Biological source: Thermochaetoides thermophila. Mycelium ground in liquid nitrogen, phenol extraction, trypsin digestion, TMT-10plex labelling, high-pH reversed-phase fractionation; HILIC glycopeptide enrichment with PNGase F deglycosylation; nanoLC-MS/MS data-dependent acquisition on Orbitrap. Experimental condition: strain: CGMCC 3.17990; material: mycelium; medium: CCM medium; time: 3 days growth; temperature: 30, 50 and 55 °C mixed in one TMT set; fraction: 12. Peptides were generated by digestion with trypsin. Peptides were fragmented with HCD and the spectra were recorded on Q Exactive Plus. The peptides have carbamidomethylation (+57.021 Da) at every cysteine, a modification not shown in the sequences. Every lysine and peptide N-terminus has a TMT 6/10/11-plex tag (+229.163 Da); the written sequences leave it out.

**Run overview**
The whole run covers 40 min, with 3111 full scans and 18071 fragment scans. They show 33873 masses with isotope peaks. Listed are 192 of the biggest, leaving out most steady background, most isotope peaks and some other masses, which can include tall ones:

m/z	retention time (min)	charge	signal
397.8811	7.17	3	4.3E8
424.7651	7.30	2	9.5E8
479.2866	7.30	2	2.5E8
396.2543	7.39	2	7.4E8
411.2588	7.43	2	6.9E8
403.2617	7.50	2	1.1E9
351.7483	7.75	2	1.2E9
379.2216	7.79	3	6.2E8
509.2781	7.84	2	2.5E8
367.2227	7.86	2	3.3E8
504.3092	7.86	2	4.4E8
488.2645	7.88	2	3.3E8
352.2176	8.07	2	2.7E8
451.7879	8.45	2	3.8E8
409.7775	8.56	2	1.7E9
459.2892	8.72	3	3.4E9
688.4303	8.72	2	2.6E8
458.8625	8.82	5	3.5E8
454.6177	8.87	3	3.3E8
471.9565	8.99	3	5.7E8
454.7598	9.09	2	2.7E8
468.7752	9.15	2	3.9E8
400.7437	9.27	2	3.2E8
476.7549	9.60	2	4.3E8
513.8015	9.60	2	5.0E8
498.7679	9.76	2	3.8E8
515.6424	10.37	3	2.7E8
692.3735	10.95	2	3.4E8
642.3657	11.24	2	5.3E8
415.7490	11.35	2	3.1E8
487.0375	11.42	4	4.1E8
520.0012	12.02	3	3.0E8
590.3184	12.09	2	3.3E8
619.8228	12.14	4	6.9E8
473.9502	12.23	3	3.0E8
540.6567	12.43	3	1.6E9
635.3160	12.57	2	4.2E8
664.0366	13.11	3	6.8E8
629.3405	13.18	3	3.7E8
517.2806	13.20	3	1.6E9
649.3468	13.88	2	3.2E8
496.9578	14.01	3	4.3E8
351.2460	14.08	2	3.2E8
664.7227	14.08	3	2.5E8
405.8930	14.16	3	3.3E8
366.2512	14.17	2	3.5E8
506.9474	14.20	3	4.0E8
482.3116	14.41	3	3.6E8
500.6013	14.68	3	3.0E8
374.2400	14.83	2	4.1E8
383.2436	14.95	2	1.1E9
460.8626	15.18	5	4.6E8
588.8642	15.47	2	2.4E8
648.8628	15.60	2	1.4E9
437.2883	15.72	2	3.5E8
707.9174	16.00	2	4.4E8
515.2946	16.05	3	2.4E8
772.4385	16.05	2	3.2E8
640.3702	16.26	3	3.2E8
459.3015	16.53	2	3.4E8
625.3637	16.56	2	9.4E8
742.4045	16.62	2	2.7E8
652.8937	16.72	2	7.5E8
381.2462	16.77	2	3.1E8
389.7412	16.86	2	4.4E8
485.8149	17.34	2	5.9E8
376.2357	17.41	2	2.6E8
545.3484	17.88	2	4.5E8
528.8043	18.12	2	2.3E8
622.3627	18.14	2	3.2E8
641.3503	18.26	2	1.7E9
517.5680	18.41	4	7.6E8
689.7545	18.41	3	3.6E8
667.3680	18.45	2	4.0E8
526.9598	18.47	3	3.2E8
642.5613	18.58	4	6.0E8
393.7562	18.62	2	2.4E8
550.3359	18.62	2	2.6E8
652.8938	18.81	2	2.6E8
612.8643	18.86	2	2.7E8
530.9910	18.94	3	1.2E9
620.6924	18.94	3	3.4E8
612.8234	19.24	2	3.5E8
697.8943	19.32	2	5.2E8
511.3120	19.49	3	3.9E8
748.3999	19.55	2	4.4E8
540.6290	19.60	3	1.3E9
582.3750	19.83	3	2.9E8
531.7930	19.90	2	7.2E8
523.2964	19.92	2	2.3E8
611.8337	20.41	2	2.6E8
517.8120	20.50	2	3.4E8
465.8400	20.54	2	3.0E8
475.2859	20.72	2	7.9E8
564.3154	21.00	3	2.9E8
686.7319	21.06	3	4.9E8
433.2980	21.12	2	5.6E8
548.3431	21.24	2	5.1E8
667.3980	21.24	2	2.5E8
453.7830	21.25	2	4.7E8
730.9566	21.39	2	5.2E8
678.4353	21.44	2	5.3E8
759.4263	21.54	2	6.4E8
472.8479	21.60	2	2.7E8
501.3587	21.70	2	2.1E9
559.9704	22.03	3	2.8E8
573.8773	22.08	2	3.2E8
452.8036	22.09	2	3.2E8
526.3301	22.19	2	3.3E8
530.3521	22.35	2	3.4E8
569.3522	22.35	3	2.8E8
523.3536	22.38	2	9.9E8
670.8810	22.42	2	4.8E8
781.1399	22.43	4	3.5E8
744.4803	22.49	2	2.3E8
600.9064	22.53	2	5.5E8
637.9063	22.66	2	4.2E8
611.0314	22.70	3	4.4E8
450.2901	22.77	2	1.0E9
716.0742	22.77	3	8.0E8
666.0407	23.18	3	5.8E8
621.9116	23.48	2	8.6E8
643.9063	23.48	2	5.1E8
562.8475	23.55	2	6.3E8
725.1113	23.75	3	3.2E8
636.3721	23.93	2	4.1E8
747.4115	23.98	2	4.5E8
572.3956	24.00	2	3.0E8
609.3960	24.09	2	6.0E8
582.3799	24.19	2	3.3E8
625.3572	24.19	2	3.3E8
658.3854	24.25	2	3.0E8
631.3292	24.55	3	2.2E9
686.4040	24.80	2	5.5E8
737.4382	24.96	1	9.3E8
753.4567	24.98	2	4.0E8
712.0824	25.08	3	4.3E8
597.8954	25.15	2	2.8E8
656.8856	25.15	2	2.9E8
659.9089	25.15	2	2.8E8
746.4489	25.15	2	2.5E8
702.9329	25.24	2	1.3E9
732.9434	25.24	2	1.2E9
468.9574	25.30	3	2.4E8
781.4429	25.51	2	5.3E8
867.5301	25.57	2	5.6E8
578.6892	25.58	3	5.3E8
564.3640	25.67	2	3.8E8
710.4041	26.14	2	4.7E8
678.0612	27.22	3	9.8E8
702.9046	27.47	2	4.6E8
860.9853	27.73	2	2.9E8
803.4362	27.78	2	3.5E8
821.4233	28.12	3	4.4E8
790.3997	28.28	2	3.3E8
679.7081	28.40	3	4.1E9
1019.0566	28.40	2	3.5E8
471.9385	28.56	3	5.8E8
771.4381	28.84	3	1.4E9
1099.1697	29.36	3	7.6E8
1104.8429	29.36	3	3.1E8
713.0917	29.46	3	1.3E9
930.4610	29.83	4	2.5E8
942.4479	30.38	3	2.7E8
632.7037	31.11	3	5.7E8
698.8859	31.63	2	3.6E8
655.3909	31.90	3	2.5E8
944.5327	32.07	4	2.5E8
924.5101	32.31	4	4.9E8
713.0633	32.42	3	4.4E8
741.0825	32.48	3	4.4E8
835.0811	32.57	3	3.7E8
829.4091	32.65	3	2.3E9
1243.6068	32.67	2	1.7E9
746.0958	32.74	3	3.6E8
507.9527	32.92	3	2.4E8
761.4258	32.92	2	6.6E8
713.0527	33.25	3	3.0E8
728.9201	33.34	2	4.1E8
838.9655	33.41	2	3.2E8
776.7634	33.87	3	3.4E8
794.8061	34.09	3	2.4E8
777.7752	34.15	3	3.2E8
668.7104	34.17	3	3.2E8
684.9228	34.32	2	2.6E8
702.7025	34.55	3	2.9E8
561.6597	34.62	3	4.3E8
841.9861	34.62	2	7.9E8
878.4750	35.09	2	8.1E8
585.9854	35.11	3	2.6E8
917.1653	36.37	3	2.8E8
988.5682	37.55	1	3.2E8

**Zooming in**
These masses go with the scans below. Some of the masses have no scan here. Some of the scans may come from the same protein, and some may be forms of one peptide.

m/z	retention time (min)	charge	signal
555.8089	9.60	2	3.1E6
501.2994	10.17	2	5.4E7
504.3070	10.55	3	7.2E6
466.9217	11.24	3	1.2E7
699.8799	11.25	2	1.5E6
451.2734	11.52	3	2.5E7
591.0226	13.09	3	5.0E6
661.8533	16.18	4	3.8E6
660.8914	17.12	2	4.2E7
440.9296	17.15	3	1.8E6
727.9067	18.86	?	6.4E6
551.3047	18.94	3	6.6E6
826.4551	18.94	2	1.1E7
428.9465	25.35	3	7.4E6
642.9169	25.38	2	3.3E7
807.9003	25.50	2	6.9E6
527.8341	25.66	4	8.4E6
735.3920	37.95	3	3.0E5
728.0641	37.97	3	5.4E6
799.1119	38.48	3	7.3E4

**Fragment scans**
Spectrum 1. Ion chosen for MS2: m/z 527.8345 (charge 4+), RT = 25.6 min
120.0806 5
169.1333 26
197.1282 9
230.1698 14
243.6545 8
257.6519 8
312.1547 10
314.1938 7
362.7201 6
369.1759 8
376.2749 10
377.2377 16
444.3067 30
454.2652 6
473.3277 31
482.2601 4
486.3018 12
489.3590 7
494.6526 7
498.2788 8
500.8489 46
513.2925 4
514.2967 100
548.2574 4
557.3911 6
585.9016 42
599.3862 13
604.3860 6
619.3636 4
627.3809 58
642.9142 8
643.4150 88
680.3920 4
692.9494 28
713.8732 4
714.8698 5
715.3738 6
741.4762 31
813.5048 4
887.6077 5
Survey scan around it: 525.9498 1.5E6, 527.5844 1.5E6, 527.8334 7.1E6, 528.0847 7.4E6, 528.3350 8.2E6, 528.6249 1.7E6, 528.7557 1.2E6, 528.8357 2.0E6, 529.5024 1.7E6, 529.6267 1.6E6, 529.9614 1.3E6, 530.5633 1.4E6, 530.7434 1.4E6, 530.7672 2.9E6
Candidate sequences:
1. FHIPVDGILGKPK: 99%
Source protein: Phosphatidylserine decarboxylase proenzyme 2 (PSD2, G0SDP0, Chaetomium thermophilum)
Peaks accounted for: b2+ 514.2967 | y8++ 643.4150 | b3+ 627.3809 | y5++ 500.8489 | y7++ 585.9016 | y10++ 741.4762 | y2+ 473.3277 | y4++ 444.3067 | y9++ 692.9494 | int PV-CO 169.1333 | b1+ 377.2377 | tag ion 230.1698 | a3+ 599.3862 | a2+ 486.3018 | int PVD 312.1547 | y1+ 376.2749 | int PV 197.1282 | int PVDG 369.1759 | b2++ 257.6519 | b7++ 498.2788 | y10+++ 494.6526 | b3++ 314.1938 | y6++ 557.3911 | b4++ 362.7201 | y4+ 887.6077 | immonium F 120.0806 | int PVDGI 482.2601

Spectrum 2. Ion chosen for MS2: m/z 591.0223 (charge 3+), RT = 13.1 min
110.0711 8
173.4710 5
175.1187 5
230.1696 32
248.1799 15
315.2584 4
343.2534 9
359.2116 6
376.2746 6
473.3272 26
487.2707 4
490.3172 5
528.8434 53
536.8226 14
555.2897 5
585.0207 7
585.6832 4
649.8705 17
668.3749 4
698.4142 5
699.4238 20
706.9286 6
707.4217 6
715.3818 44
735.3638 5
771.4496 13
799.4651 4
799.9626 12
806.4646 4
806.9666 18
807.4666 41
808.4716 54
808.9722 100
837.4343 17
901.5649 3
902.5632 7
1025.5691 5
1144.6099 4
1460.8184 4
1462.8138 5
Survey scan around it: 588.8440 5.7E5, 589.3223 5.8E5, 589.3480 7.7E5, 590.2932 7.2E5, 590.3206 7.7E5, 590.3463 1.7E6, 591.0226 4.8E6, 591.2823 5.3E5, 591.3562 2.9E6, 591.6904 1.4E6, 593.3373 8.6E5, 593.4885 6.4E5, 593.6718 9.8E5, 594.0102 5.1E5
Candidate sequences:
1. EQLDKPEPK: 99%
Source protein: Adenosine deaminase-like protein (CTHT_0026590, G0S6L0, Chaetomium thermophilum)
Peaks accounted for: y5++ 528.8434 | b4+ 715.3818 | tag ion 230.1696 | y2+ 473.3272 | y4+ 699.4238 | b7++ 649.8705 | b5++ 536.8226 | precursor-H2O+++ 585.0207 | y8++ 706.9286 | y1+ 376.2746 | b1+ 359.2116 | y8-NH3++ 698.4142 | b2+ 487.2707

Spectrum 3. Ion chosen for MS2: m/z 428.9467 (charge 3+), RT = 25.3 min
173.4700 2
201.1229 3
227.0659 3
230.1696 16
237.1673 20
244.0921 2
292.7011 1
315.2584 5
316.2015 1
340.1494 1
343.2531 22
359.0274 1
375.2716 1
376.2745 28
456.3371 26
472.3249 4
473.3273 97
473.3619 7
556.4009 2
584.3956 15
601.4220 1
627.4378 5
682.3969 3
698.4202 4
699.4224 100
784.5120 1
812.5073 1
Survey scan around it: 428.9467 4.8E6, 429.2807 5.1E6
Candidate sequences:
1. LLQDIPK: 99%
Source protein: Ribosomal protein L9 domain-containing protein (CTHT_0010280, G0S0J9, Chaetomium thermophilum)
Peaks accounted for: b4+ 699.4224 | y2+ 473.3273 | y1+ 376.2745 | b2+ 456.3371 | b1+ 343.2531 | y2++ 237.1673 | tag ion 230.1696 | b3+ 584.3956 | a1+ 315.2584 | b4-NH3+ 682.3969 | int QD 244.0921 | a3+ 556.4009 | b5+ 812.5073 | a5+ 784.5120

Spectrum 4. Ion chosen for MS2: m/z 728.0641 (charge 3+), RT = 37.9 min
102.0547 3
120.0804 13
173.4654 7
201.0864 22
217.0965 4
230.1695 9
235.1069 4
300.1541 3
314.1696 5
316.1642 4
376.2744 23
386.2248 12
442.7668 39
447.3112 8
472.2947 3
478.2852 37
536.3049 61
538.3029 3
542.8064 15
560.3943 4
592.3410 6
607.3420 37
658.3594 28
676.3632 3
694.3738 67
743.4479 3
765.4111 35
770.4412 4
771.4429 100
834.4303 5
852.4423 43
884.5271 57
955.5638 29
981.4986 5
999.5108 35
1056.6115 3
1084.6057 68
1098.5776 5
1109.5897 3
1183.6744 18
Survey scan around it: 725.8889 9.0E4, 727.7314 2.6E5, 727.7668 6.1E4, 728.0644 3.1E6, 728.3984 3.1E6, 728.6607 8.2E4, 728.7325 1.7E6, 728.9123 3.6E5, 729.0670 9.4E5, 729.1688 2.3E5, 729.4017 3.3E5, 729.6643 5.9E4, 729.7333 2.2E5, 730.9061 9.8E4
Candidate sequences:
1. EIGELIAEVFSASACK: 99%
Source protein: Acyl-coenzyme A diphosphatase SCS3 (SCS3, G0S3N1, Chaetomium thermophilum)
Peaks accounted for: b5+ 771.4429 | b8+ 1084.6057 | y4+ 694.3738 | y2+ 536.3049 | b6+ 884.5271 | y6+ 852.4423 | y3+ 607.3420 | y5+ 765.4111 | y7+ 999.5108 | b7+ 955.5638 | b4+ 658.3594 | y1+ 376.2744 | int AE 201.0864 | b9+ 1183.6744 | immonium F 120.0804 | tag ion 230.1695 | int IAE 314.1696 | y6-H2O+ 834.4303 | y8+ 1098.5776 | y7-H2O+ 981.4986 | int FS-H2O 217.0965 | int FS 235.1069 | a5+ 743.4479 | immonium E 102.0547 | y4-H2O+ 676.3632 | a8+ 1056.6115 | int IGE 300.1541 | b2+ 472.2947

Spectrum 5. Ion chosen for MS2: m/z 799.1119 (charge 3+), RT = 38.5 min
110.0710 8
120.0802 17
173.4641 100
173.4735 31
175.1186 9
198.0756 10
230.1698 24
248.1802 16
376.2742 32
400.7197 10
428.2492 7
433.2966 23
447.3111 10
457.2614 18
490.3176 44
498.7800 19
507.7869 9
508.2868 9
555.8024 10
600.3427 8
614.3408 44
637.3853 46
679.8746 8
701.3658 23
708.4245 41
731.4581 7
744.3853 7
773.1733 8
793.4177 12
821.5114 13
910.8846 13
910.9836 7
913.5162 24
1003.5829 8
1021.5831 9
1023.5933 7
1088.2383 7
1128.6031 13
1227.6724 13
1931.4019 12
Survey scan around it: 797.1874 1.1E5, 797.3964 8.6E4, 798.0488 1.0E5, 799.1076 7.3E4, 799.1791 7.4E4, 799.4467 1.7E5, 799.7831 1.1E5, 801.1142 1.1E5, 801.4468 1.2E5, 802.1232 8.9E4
Candidate sequences:
1. EDVQVLTNVFEALAFGGK: 99%
Source protein: Acyl-coenzyme A diphosphatase SCS3 (SCS3, G0S3N1, Chaetomium thermophilum)
Peaks accounted for: y4+ 637.3853 | y3+ 490.3176 | y5+ 708.4245 | y1+ 376.2742 | tag ion 230.1698 | b6+ 913.5162 | y2+ 433.2966 | b4+ 701.3658 | immonium F 120.0802 | y6+ 821.5114 | b8+ 1128.6031 | b9+ 1227.6724 | y8+ 1021.5831 | y8-H2O+ 1003.5829 | int VLTN 428.2492

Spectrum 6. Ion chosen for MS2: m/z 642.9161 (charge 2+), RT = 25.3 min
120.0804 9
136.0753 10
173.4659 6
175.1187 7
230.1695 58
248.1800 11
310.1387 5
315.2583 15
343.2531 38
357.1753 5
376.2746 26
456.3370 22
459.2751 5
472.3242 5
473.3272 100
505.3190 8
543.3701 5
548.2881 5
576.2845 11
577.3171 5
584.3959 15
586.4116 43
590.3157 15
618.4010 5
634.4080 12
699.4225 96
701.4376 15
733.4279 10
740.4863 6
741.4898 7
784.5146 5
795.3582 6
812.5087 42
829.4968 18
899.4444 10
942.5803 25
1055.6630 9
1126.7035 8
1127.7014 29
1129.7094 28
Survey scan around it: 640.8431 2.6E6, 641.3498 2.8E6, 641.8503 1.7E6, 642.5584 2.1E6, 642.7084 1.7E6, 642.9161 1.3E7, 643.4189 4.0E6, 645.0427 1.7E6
The same neutral mass as scan 3, at another charge and at about the same time. The peaks in common include scan 3's b1+, b2+, b3+, b4+, b5+, y1+ and y2+.
Candidate sequences:
1. LLQDIPK: 99%
Source protein: Ribosomal protein L9 domain-containing protein (CTHT_0010280, G0S0J9, Chaetomium thermophilum)
Peaks accounted for: y2+ 473.3272 | b4+ 699.4225 | tag ion 230.1695 | y3+ 586.4116 | b5+ 812.5087 | b1+ 343.2531 | y1+ 376.2746 | y6+ 942.5803 | b2+ 456.3370 | y5+ 829.4968 | y4+ 701.4376 | a1+ 315.2583 | b3+ 584.3959 | precursor-NH3++ 634.4080 | int LQD 357.1753 | a5+ 784.5146

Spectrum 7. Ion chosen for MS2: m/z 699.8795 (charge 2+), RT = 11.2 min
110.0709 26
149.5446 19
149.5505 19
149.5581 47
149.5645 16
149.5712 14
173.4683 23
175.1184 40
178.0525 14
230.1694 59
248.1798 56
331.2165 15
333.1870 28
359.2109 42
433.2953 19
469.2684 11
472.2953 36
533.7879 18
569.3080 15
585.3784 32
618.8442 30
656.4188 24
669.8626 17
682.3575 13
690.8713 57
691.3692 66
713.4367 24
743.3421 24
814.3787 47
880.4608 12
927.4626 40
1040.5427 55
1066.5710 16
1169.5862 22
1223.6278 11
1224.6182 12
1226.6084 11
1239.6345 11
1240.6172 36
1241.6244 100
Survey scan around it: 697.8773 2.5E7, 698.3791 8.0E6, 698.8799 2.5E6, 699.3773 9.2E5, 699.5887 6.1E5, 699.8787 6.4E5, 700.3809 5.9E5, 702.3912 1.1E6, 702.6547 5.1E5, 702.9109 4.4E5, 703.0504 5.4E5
Candidate sequences:
1. ELLAGHSEASR: 99%
Source protein: Ribosomal protein L9 domain-containing protein (CTHT_0010280, G0S0J9, Chaetomium thermophilum)
Peaks accounted for: precursor-NH3++ 691.3692 | tag ion 230.1694 | precursor-H2O++ 690.8713 | y10+ 1040.5427 | y8+ 814.3787 | b1+ 359.2109 | y1+ 175.1184 | y9+ 927.4626 | b2+ 472.2953 | b3+ 585.3784 | y3+ 333.1870 | immonium H 110.0709 | b5+ 713.4367 | y7+ 743.3421 | b4+ 656.4188 | b8++ 533.7879 | b8+ 1066.5710 | b9++ 569.3080 | a1+ 331.2165 | b7++ 469.2684

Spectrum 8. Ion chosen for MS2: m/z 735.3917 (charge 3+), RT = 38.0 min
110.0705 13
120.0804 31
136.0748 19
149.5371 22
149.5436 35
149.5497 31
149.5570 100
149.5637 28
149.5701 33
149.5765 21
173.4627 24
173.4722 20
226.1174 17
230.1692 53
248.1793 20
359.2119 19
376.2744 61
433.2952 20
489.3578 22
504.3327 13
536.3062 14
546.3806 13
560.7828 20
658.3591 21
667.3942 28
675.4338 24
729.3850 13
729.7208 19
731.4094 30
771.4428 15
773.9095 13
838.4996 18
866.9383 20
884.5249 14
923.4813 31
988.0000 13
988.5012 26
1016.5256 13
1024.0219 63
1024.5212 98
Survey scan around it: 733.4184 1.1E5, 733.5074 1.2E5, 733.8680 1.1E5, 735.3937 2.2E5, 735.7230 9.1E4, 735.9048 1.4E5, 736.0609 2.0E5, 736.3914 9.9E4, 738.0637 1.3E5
Candidate sequences:
1. EIGELIAEVFSASACK plus a sodium ion in place of a proton (+21.982 Da), site not determined: 40%
2. something else: 60%
Source protein: Acyl-coenzyme A diphosphatase SCS3 (SCS3, G0S3N1, Chaetomium thermophilum), if the peptide is right
Peaks accounted for: y1+ 376.2744 | tag ion 230.1692 | y15++ 923.4813 | immonium F 120.0804 | b4+ 658.3591 | y14++ 866.9383 | precursor-NH3+++ 729.7208 | b1+ 359.2119 | b5+ 771.4428 | b6+ 884.5249 | y2+ 536.3062 | y12++ 773.9095 | precursor-H2O+++ 729.3850

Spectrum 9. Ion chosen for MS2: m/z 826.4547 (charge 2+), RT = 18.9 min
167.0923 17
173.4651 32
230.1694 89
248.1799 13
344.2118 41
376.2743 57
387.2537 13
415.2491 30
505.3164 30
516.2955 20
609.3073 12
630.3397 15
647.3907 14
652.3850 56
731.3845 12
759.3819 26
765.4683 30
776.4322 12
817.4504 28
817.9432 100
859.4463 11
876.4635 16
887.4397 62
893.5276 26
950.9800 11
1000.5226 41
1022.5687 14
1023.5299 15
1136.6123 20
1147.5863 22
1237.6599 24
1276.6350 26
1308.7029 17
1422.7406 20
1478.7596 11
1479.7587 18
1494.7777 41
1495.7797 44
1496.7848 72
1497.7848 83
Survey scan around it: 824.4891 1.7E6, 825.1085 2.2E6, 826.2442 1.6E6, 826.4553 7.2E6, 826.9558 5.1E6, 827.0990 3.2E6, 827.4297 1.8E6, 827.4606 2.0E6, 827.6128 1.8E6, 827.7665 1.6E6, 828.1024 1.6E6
Candidate sequences:
1. NATNEQIFEK: 99%
Source protein: Phosphatidylserine decarboxylase proenzyme 2 (PSD2, G0SDP0, Chaetomium thermophilum)
Peaks accounted for: precursor-NH3++ 817.9432 | tag ion 230.1694 | b6+ 887.4397 | y1+ 376.2743 | y3+ 652.3850 | b1+ 344.2118 | b7+ 1000.5226 | y4+ 765.4683 | b2+ 415.2491 | y2+ 505.3164 | precursor-H2O++ 817.4504 | b5+ 759.3819 | y5+ 893.5276 | b9+ 1276.6350 | y8+ 1237.6599 | b8+ 1147.5863 | b3+ 516.2955 | y7+ 1136.6123 | y9+ 1308.7029 | b4+ 630.3397 | y6+ 1022.5687 | a2+ 387.2537 | a5+ 731.3845 | a6+ 859.4463

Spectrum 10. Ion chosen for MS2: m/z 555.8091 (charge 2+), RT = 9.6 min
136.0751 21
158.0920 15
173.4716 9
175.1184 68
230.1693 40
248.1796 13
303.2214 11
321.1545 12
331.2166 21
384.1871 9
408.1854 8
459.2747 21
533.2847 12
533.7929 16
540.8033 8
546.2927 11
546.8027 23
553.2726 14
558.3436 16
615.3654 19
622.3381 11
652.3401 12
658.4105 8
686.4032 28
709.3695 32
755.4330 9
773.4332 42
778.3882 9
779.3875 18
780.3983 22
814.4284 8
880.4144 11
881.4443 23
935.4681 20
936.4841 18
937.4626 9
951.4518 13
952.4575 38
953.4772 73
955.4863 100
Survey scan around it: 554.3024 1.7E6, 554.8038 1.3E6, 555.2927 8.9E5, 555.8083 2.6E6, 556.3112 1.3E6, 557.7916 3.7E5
Candidate sequences:
1. TQVGASYR: 99%
Source protein: Conserved oligomeric Golgi complex subunit 1 (CTHT_0025570, G0S605, Chaetomium thermophilum)
Peaks accounted for: y1+ 175.1184 | b6+ 773.4332 | tag ion 230.1693 | b5+ 686.4032 | precursor-H2O++ 546.8027 | y7+ 780.3983 | b1+ 331.2166 | immonium Y 136.0751 | b2+ 459.2747 | b4+ 615.3654 | b3+ 558.3436 | y1-NH3+ 158.0920 | y5+ 553.2726 | y6+ 652.3401 | y2-NH3+ 321.1545 | a1+ 303.2214 | y3-NH3+ 408.1854 | a5+ 658.4105

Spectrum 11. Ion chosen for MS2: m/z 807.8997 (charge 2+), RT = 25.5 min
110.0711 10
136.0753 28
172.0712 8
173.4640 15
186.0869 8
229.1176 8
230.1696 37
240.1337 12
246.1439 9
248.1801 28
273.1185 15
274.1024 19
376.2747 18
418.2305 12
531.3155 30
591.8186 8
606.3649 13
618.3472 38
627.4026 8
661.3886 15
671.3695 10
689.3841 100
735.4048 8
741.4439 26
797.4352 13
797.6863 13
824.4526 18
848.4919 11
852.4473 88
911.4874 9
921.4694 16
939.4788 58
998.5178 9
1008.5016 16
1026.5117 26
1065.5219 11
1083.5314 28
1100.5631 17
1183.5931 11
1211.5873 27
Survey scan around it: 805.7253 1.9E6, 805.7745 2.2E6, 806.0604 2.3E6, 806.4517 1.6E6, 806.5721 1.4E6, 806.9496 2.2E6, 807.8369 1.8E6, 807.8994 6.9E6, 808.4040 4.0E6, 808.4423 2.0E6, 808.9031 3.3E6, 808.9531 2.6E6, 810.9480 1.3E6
Candidate sequences:
1. GMLSAYSSGQTGNI: 99%
Source protein: Ribosomal protein L9 domain-containing protein (CTHT_0010280, G0S0J9, Chaetomium thermophilum)
Peaks accounted for: b5+ 689.3841 | b6+ 852.4473 | b7+ 939.4788 | b4+ 618.3472 | tag ion 230.1696 | b3+ 531.3155 | immonium Y 136.0753 | b9+ 1083.5314 | b10+ 1211.5873 | b8+ 1026.5117 | a6+ 824.4526 | b8-H2O+ 1008.5016 | b7-H2O+ 921.4694 | int SGQ 273.1185 | a5+ 661.3886 | b2+ 418.2305 | a10+ 1183.5931 | b9-H2O+ 1065.5219 | b5-H2O+ 671.3695 | y2+ 246.1439 | a8+ 998.5178 | a7+ 911.4874 | y2-NH3+ 229.1176 | int GN 172.0712 | int GQ 186.0869

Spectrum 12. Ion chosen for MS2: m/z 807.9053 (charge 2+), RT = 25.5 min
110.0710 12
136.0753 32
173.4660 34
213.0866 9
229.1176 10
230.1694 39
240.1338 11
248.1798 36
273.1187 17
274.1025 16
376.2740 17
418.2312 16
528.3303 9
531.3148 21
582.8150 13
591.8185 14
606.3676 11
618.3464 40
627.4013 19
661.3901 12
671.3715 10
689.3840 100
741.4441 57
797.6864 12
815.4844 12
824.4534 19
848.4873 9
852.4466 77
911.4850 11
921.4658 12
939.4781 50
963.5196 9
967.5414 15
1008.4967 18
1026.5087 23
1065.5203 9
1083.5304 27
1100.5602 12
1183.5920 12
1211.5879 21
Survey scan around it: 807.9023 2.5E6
Same precursor as scan 11 and at about the same time. Shared peaks include scan 11's b3+, b4+, b5+, b6+, b7+, b8+, b9+ and b10+.
Candidate sequences:
1. GMLSAYSSGQTGNI: 99%
Source protein: Ribosomal protein L9 domain-containing protein (CTHT_0010280, G0S0J9, Chaetomium thermophilum)
Peaks accounted for: b5+ 689.3840 | b6+ 852.4466 | b7+ 939.4781 | b4+ 618.3464 | tag ion 230.1694 | immonium Y 136.0753 | b9+ 1083.5304 | b8+ 1026.5087 | b10+ 1211.5879 | b3+ 531.3148 | a6+ 824.4534 | b8-H2O+ 1008.4967 | int SGQ 273.1187 | b2+ 418.2312 | b7-H2O+ 921.4658 | a10+ 1183.5920 | a5+ 661.3901 | a7+ 911.4850 | b5-H2O+ 671.3715 | y2-NH3+ 229.1176 | b9-H2O+ 1065.5203

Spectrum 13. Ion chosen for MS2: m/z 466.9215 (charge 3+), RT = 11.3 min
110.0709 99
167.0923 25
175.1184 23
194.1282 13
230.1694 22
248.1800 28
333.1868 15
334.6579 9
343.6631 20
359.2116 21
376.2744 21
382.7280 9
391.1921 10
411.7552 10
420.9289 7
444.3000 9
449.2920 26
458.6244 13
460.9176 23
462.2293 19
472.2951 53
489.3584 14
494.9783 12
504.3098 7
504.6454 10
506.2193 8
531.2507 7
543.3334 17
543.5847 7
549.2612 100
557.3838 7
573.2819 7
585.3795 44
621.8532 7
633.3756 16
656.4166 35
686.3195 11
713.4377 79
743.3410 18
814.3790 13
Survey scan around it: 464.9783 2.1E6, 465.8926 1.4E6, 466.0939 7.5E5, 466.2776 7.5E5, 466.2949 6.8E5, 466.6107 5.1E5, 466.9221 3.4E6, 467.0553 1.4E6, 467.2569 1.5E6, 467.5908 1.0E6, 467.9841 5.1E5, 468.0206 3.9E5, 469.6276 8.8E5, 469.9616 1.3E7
The same neutral mass as scan 7, at another charge and at about the same time. The peaks in common include scan 7's b2+, b3+, b4+, b5+, y1+, y3+, y7+ and y8+.
Candidate sequences:
1. ELLAGHSEASR: 99%
Source protein: Ribosomal protein L9 domain-containing protein (CTHT_0010280, G0S0J9, Chaetomium thermophilum)
Peaks accounted for: y5+ 549.2612 | immonium H 110.0709 | b5+ 713.4377 | b2+ 472.2951 | b3+ 585.3795 | b4+ 656.4166 | y1+ 175.1184 | precursor-H2O+++ 460.9176 | tag ion 230.1694 | b1+ 359.2116 | y6++ 343.6631 | y4+ 462.2293 | y7+ 743.3410 | y3+ 333.1868 | y8+ 814.3790 | y6+ 686.3195 | a2+ 444.3000 | y6-H2O++ 334.6579 | a3+ 557.3838 | y5-H2O+ 531.2507

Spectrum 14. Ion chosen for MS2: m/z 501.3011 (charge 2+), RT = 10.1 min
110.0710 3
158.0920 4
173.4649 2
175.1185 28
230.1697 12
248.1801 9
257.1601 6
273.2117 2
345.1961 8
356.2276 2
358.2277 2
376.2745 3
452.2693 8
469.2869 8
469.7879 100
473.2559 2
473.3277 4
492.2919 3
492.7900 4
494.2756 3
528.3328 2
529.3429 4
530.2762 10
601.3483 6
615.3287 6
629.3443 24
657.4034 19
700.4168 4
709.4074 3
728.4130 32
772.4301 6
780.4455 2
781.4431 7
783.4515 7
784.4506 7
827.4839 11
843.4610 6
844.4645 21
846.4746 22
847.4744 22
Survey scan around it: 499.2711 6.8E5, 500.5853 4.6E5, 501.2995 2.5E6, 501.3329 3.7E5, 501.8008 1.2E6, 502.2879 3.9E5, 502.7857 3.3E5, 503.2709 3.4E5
Candidate sequences:
1. DQGVVVR: 95%
Source protein: Ribosomal protein L9 domain-containing protein (CTHT_0010280, G0S0J9, Chaetomium thermophilum)
Peaks accounted for: b5+ 728.4130 | y1+ 175.1185 | b4+ 629.3443 | y6+ 657.4034 | tag ion 230.1697 | b6+ 827.4839 | b3+ 530.2762 | b1+ 345.1961 | y2-NH3+ 257.1601 | a4+ 601.3483 | precursor-NH3++ 492.7900 | y1-NH3+ 158.0920 | a5+ 700.4168 | y5+ 529.3429 | precursor-H2O++ 492.2919 | y3-NH3+ 356.2276 | b2+ 473.2559

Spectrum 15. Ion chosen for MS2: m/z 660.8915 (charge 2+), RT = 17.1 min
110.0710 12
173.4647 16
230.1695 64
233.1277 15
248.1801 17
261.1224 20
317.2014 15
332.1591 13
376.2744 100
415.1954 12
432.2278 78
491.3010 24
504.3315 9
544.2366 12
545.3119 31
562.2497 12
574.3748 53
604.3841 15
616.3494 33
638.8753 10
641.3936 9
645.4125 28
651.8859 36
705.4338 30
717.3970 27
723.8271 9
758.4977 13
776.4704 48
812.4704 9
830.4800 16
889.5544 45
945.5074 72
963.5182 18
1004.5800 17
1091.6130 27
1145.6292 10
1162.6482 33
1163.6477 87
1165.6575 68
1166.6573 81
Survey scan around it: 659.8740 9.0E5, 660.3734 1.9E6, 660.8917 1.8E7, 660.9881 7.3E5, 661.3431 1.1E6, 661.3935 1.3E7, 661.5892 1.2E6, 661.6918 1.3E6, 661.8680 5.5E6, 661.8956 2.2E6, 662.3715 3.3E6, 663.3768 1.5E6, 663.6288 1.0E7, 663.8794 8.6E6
Candidate sequences:
1. SDIATIDK: 99%
Source protein: Autophagy-related protein (CTHT_0004990, G0RY09, Chaetomium thermophilum)
Peaks accounted for: y1+ 376.2744 | b2+ 432.2278 | b7+ 945.5074 | tag ion 230.1695 | y5+ 776.4704 | y6+ 889.5544 | precursor-H2O++ 651.8859 | b4+ 616.3494 | b3+ 545.3119 | y4+ 705.4338 | b5+ 717.3970 | y2+ 491.3010 | y7+ 1004.5800 | b6+ 830.4800 | y3+ 604.3841 | b1+ 317.2014 | b6-H2O+ 812.4704

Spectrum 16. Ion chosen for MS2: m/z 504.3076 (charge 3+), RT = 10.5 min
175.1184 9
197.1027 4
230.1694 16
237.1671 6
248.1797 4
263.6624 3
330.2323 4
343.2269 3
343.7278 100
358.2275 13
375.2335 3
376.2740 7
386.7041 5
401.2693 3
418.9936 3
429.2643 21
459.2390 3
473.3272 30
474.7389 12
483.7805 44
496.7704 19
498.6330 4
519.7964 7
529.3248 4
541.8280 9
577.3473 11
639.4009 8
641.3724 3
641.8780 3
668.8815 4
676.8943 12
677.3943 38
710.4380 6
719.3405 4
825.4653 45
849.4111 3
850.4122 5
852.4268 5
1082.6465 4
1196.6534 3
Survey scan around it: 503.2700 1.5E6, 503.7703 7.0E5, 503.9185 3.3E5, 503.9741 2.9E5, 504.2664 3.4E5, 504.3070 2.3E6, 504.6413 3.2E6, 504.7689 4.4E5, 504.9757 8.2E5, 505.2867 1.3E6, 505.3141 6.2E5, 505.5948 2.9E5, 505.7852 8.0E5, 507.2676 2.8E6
Candidate sequences:
1. QAPLADGRPK: 99%
Source protein: Mitochondrial carrier protein rim2-like protein (CTHT_0011570, G0S0X4, Chaetomium thermophilum)
Peaks accounted for: y4++ 343.7278 | b6+ 825.4653 | y2+ 473.3272 | b2+ 429.2643 | tag ion 230.1694 | b1+ 358.2275 | y9++ 577.3473 | y8++ 541.8280 | b4+ 639.4009 | b8++ 519.7964 | y1+ 376.2740 | b5+ 710.4380 | y2++ 237.1671 | y8+ 1082.6465 | a1+ 330.2323 | precursor-NH3+++ 498.6330 | a2+ 401.2693

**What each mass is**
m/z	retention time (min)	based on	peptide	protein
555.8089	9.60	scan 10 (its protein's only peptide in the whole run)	TQVGASYR	Conserved oligomeric Golgi complex subunit 1 (G0S605) (rests on one peptide)
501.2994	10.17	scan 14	DQGVVVR	Ribosomal protein L9 domain-containing protein (G0S0J9)
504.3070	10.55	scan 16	QAPLADGRPK	Mitochondrial carrier protein rim2-like protein (G0S0X4)
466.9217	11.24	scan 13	ELLAGHSEASR	Ribosomal protein L9 domain-containing protein (G0S0J9)
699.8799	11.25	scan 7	ELLAGHSEASR	Ribosomal protein L9 domain-containing protein (G0S0J9)
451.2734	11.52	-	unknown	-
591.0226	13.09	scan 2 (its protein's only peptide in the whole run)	EQLDKPEPK	Adenosine deaminase-like protein (G0S6L0) (rests on one peptide)
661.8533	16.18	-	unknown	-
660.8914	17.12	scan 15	SDIATIDK	Autophagy-related protein (G0RY09)
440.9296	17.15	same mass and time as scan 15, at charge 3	SDIATIDK	Autophagy-related protein (G0RY09)
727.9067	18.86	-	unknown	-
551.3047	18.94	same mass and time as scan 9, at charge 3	NATNEQIFEK	PSD2
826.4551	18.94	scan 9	NATNEQIFEK	PSD2
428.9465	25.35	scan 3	LLQDIPK	Ribosomal protein L9 domain-containing protein (G0S0J9)
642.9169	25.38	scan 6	LLQDIPK	Ribosomal protein L9 domain-containing protein (G0S0J9)
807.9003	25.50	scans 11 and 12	GMLSAYSSGQTGNI	Ribosomal protein L9 domain-containing protein (G0S0J9)
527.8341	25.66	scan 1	FHIPVDGILGKPK	PSD2
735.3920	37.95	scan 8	EIGELIAEVFSASACK plus a sodium ion in place of a proton (+21.982 Da), site not determined (only a guess)	SCS3, if the peptide is right
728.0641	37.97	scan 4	EIGELIAEVFSASACK	SCS3
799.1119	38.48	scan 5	EDVQVLTNVFEALAFGGK	SCS3

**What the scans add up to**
- Scans 1 and 9: 2 peptides of Phosphatidylserine decarboxylase proenzyme 2 (PSD2, G0SDP0, Chaetomium thermophilum). These scans cover residues 175-184 and 927-939 of its 1113 residues.
- Scans 3, 6, 7, 11, 12, 13 and 14: 4 peptides of Ribosomal protein L9 domain-containing protein (CTHT_0010280, G0S0J9, Chaetomium thermophilum). These scans cover residues 53-66, 215-225 and 290-303 of its 303 residues.
- Scans 4 and 5: 2 peptides of Acyl-coenzyme A diphosphatase SCS3 (SCS3, G0S3N1, Chaetomium thermophilum). These scans cover residues 145-160 and 227-244 of its 670 residues. Scan 8 may belong here too.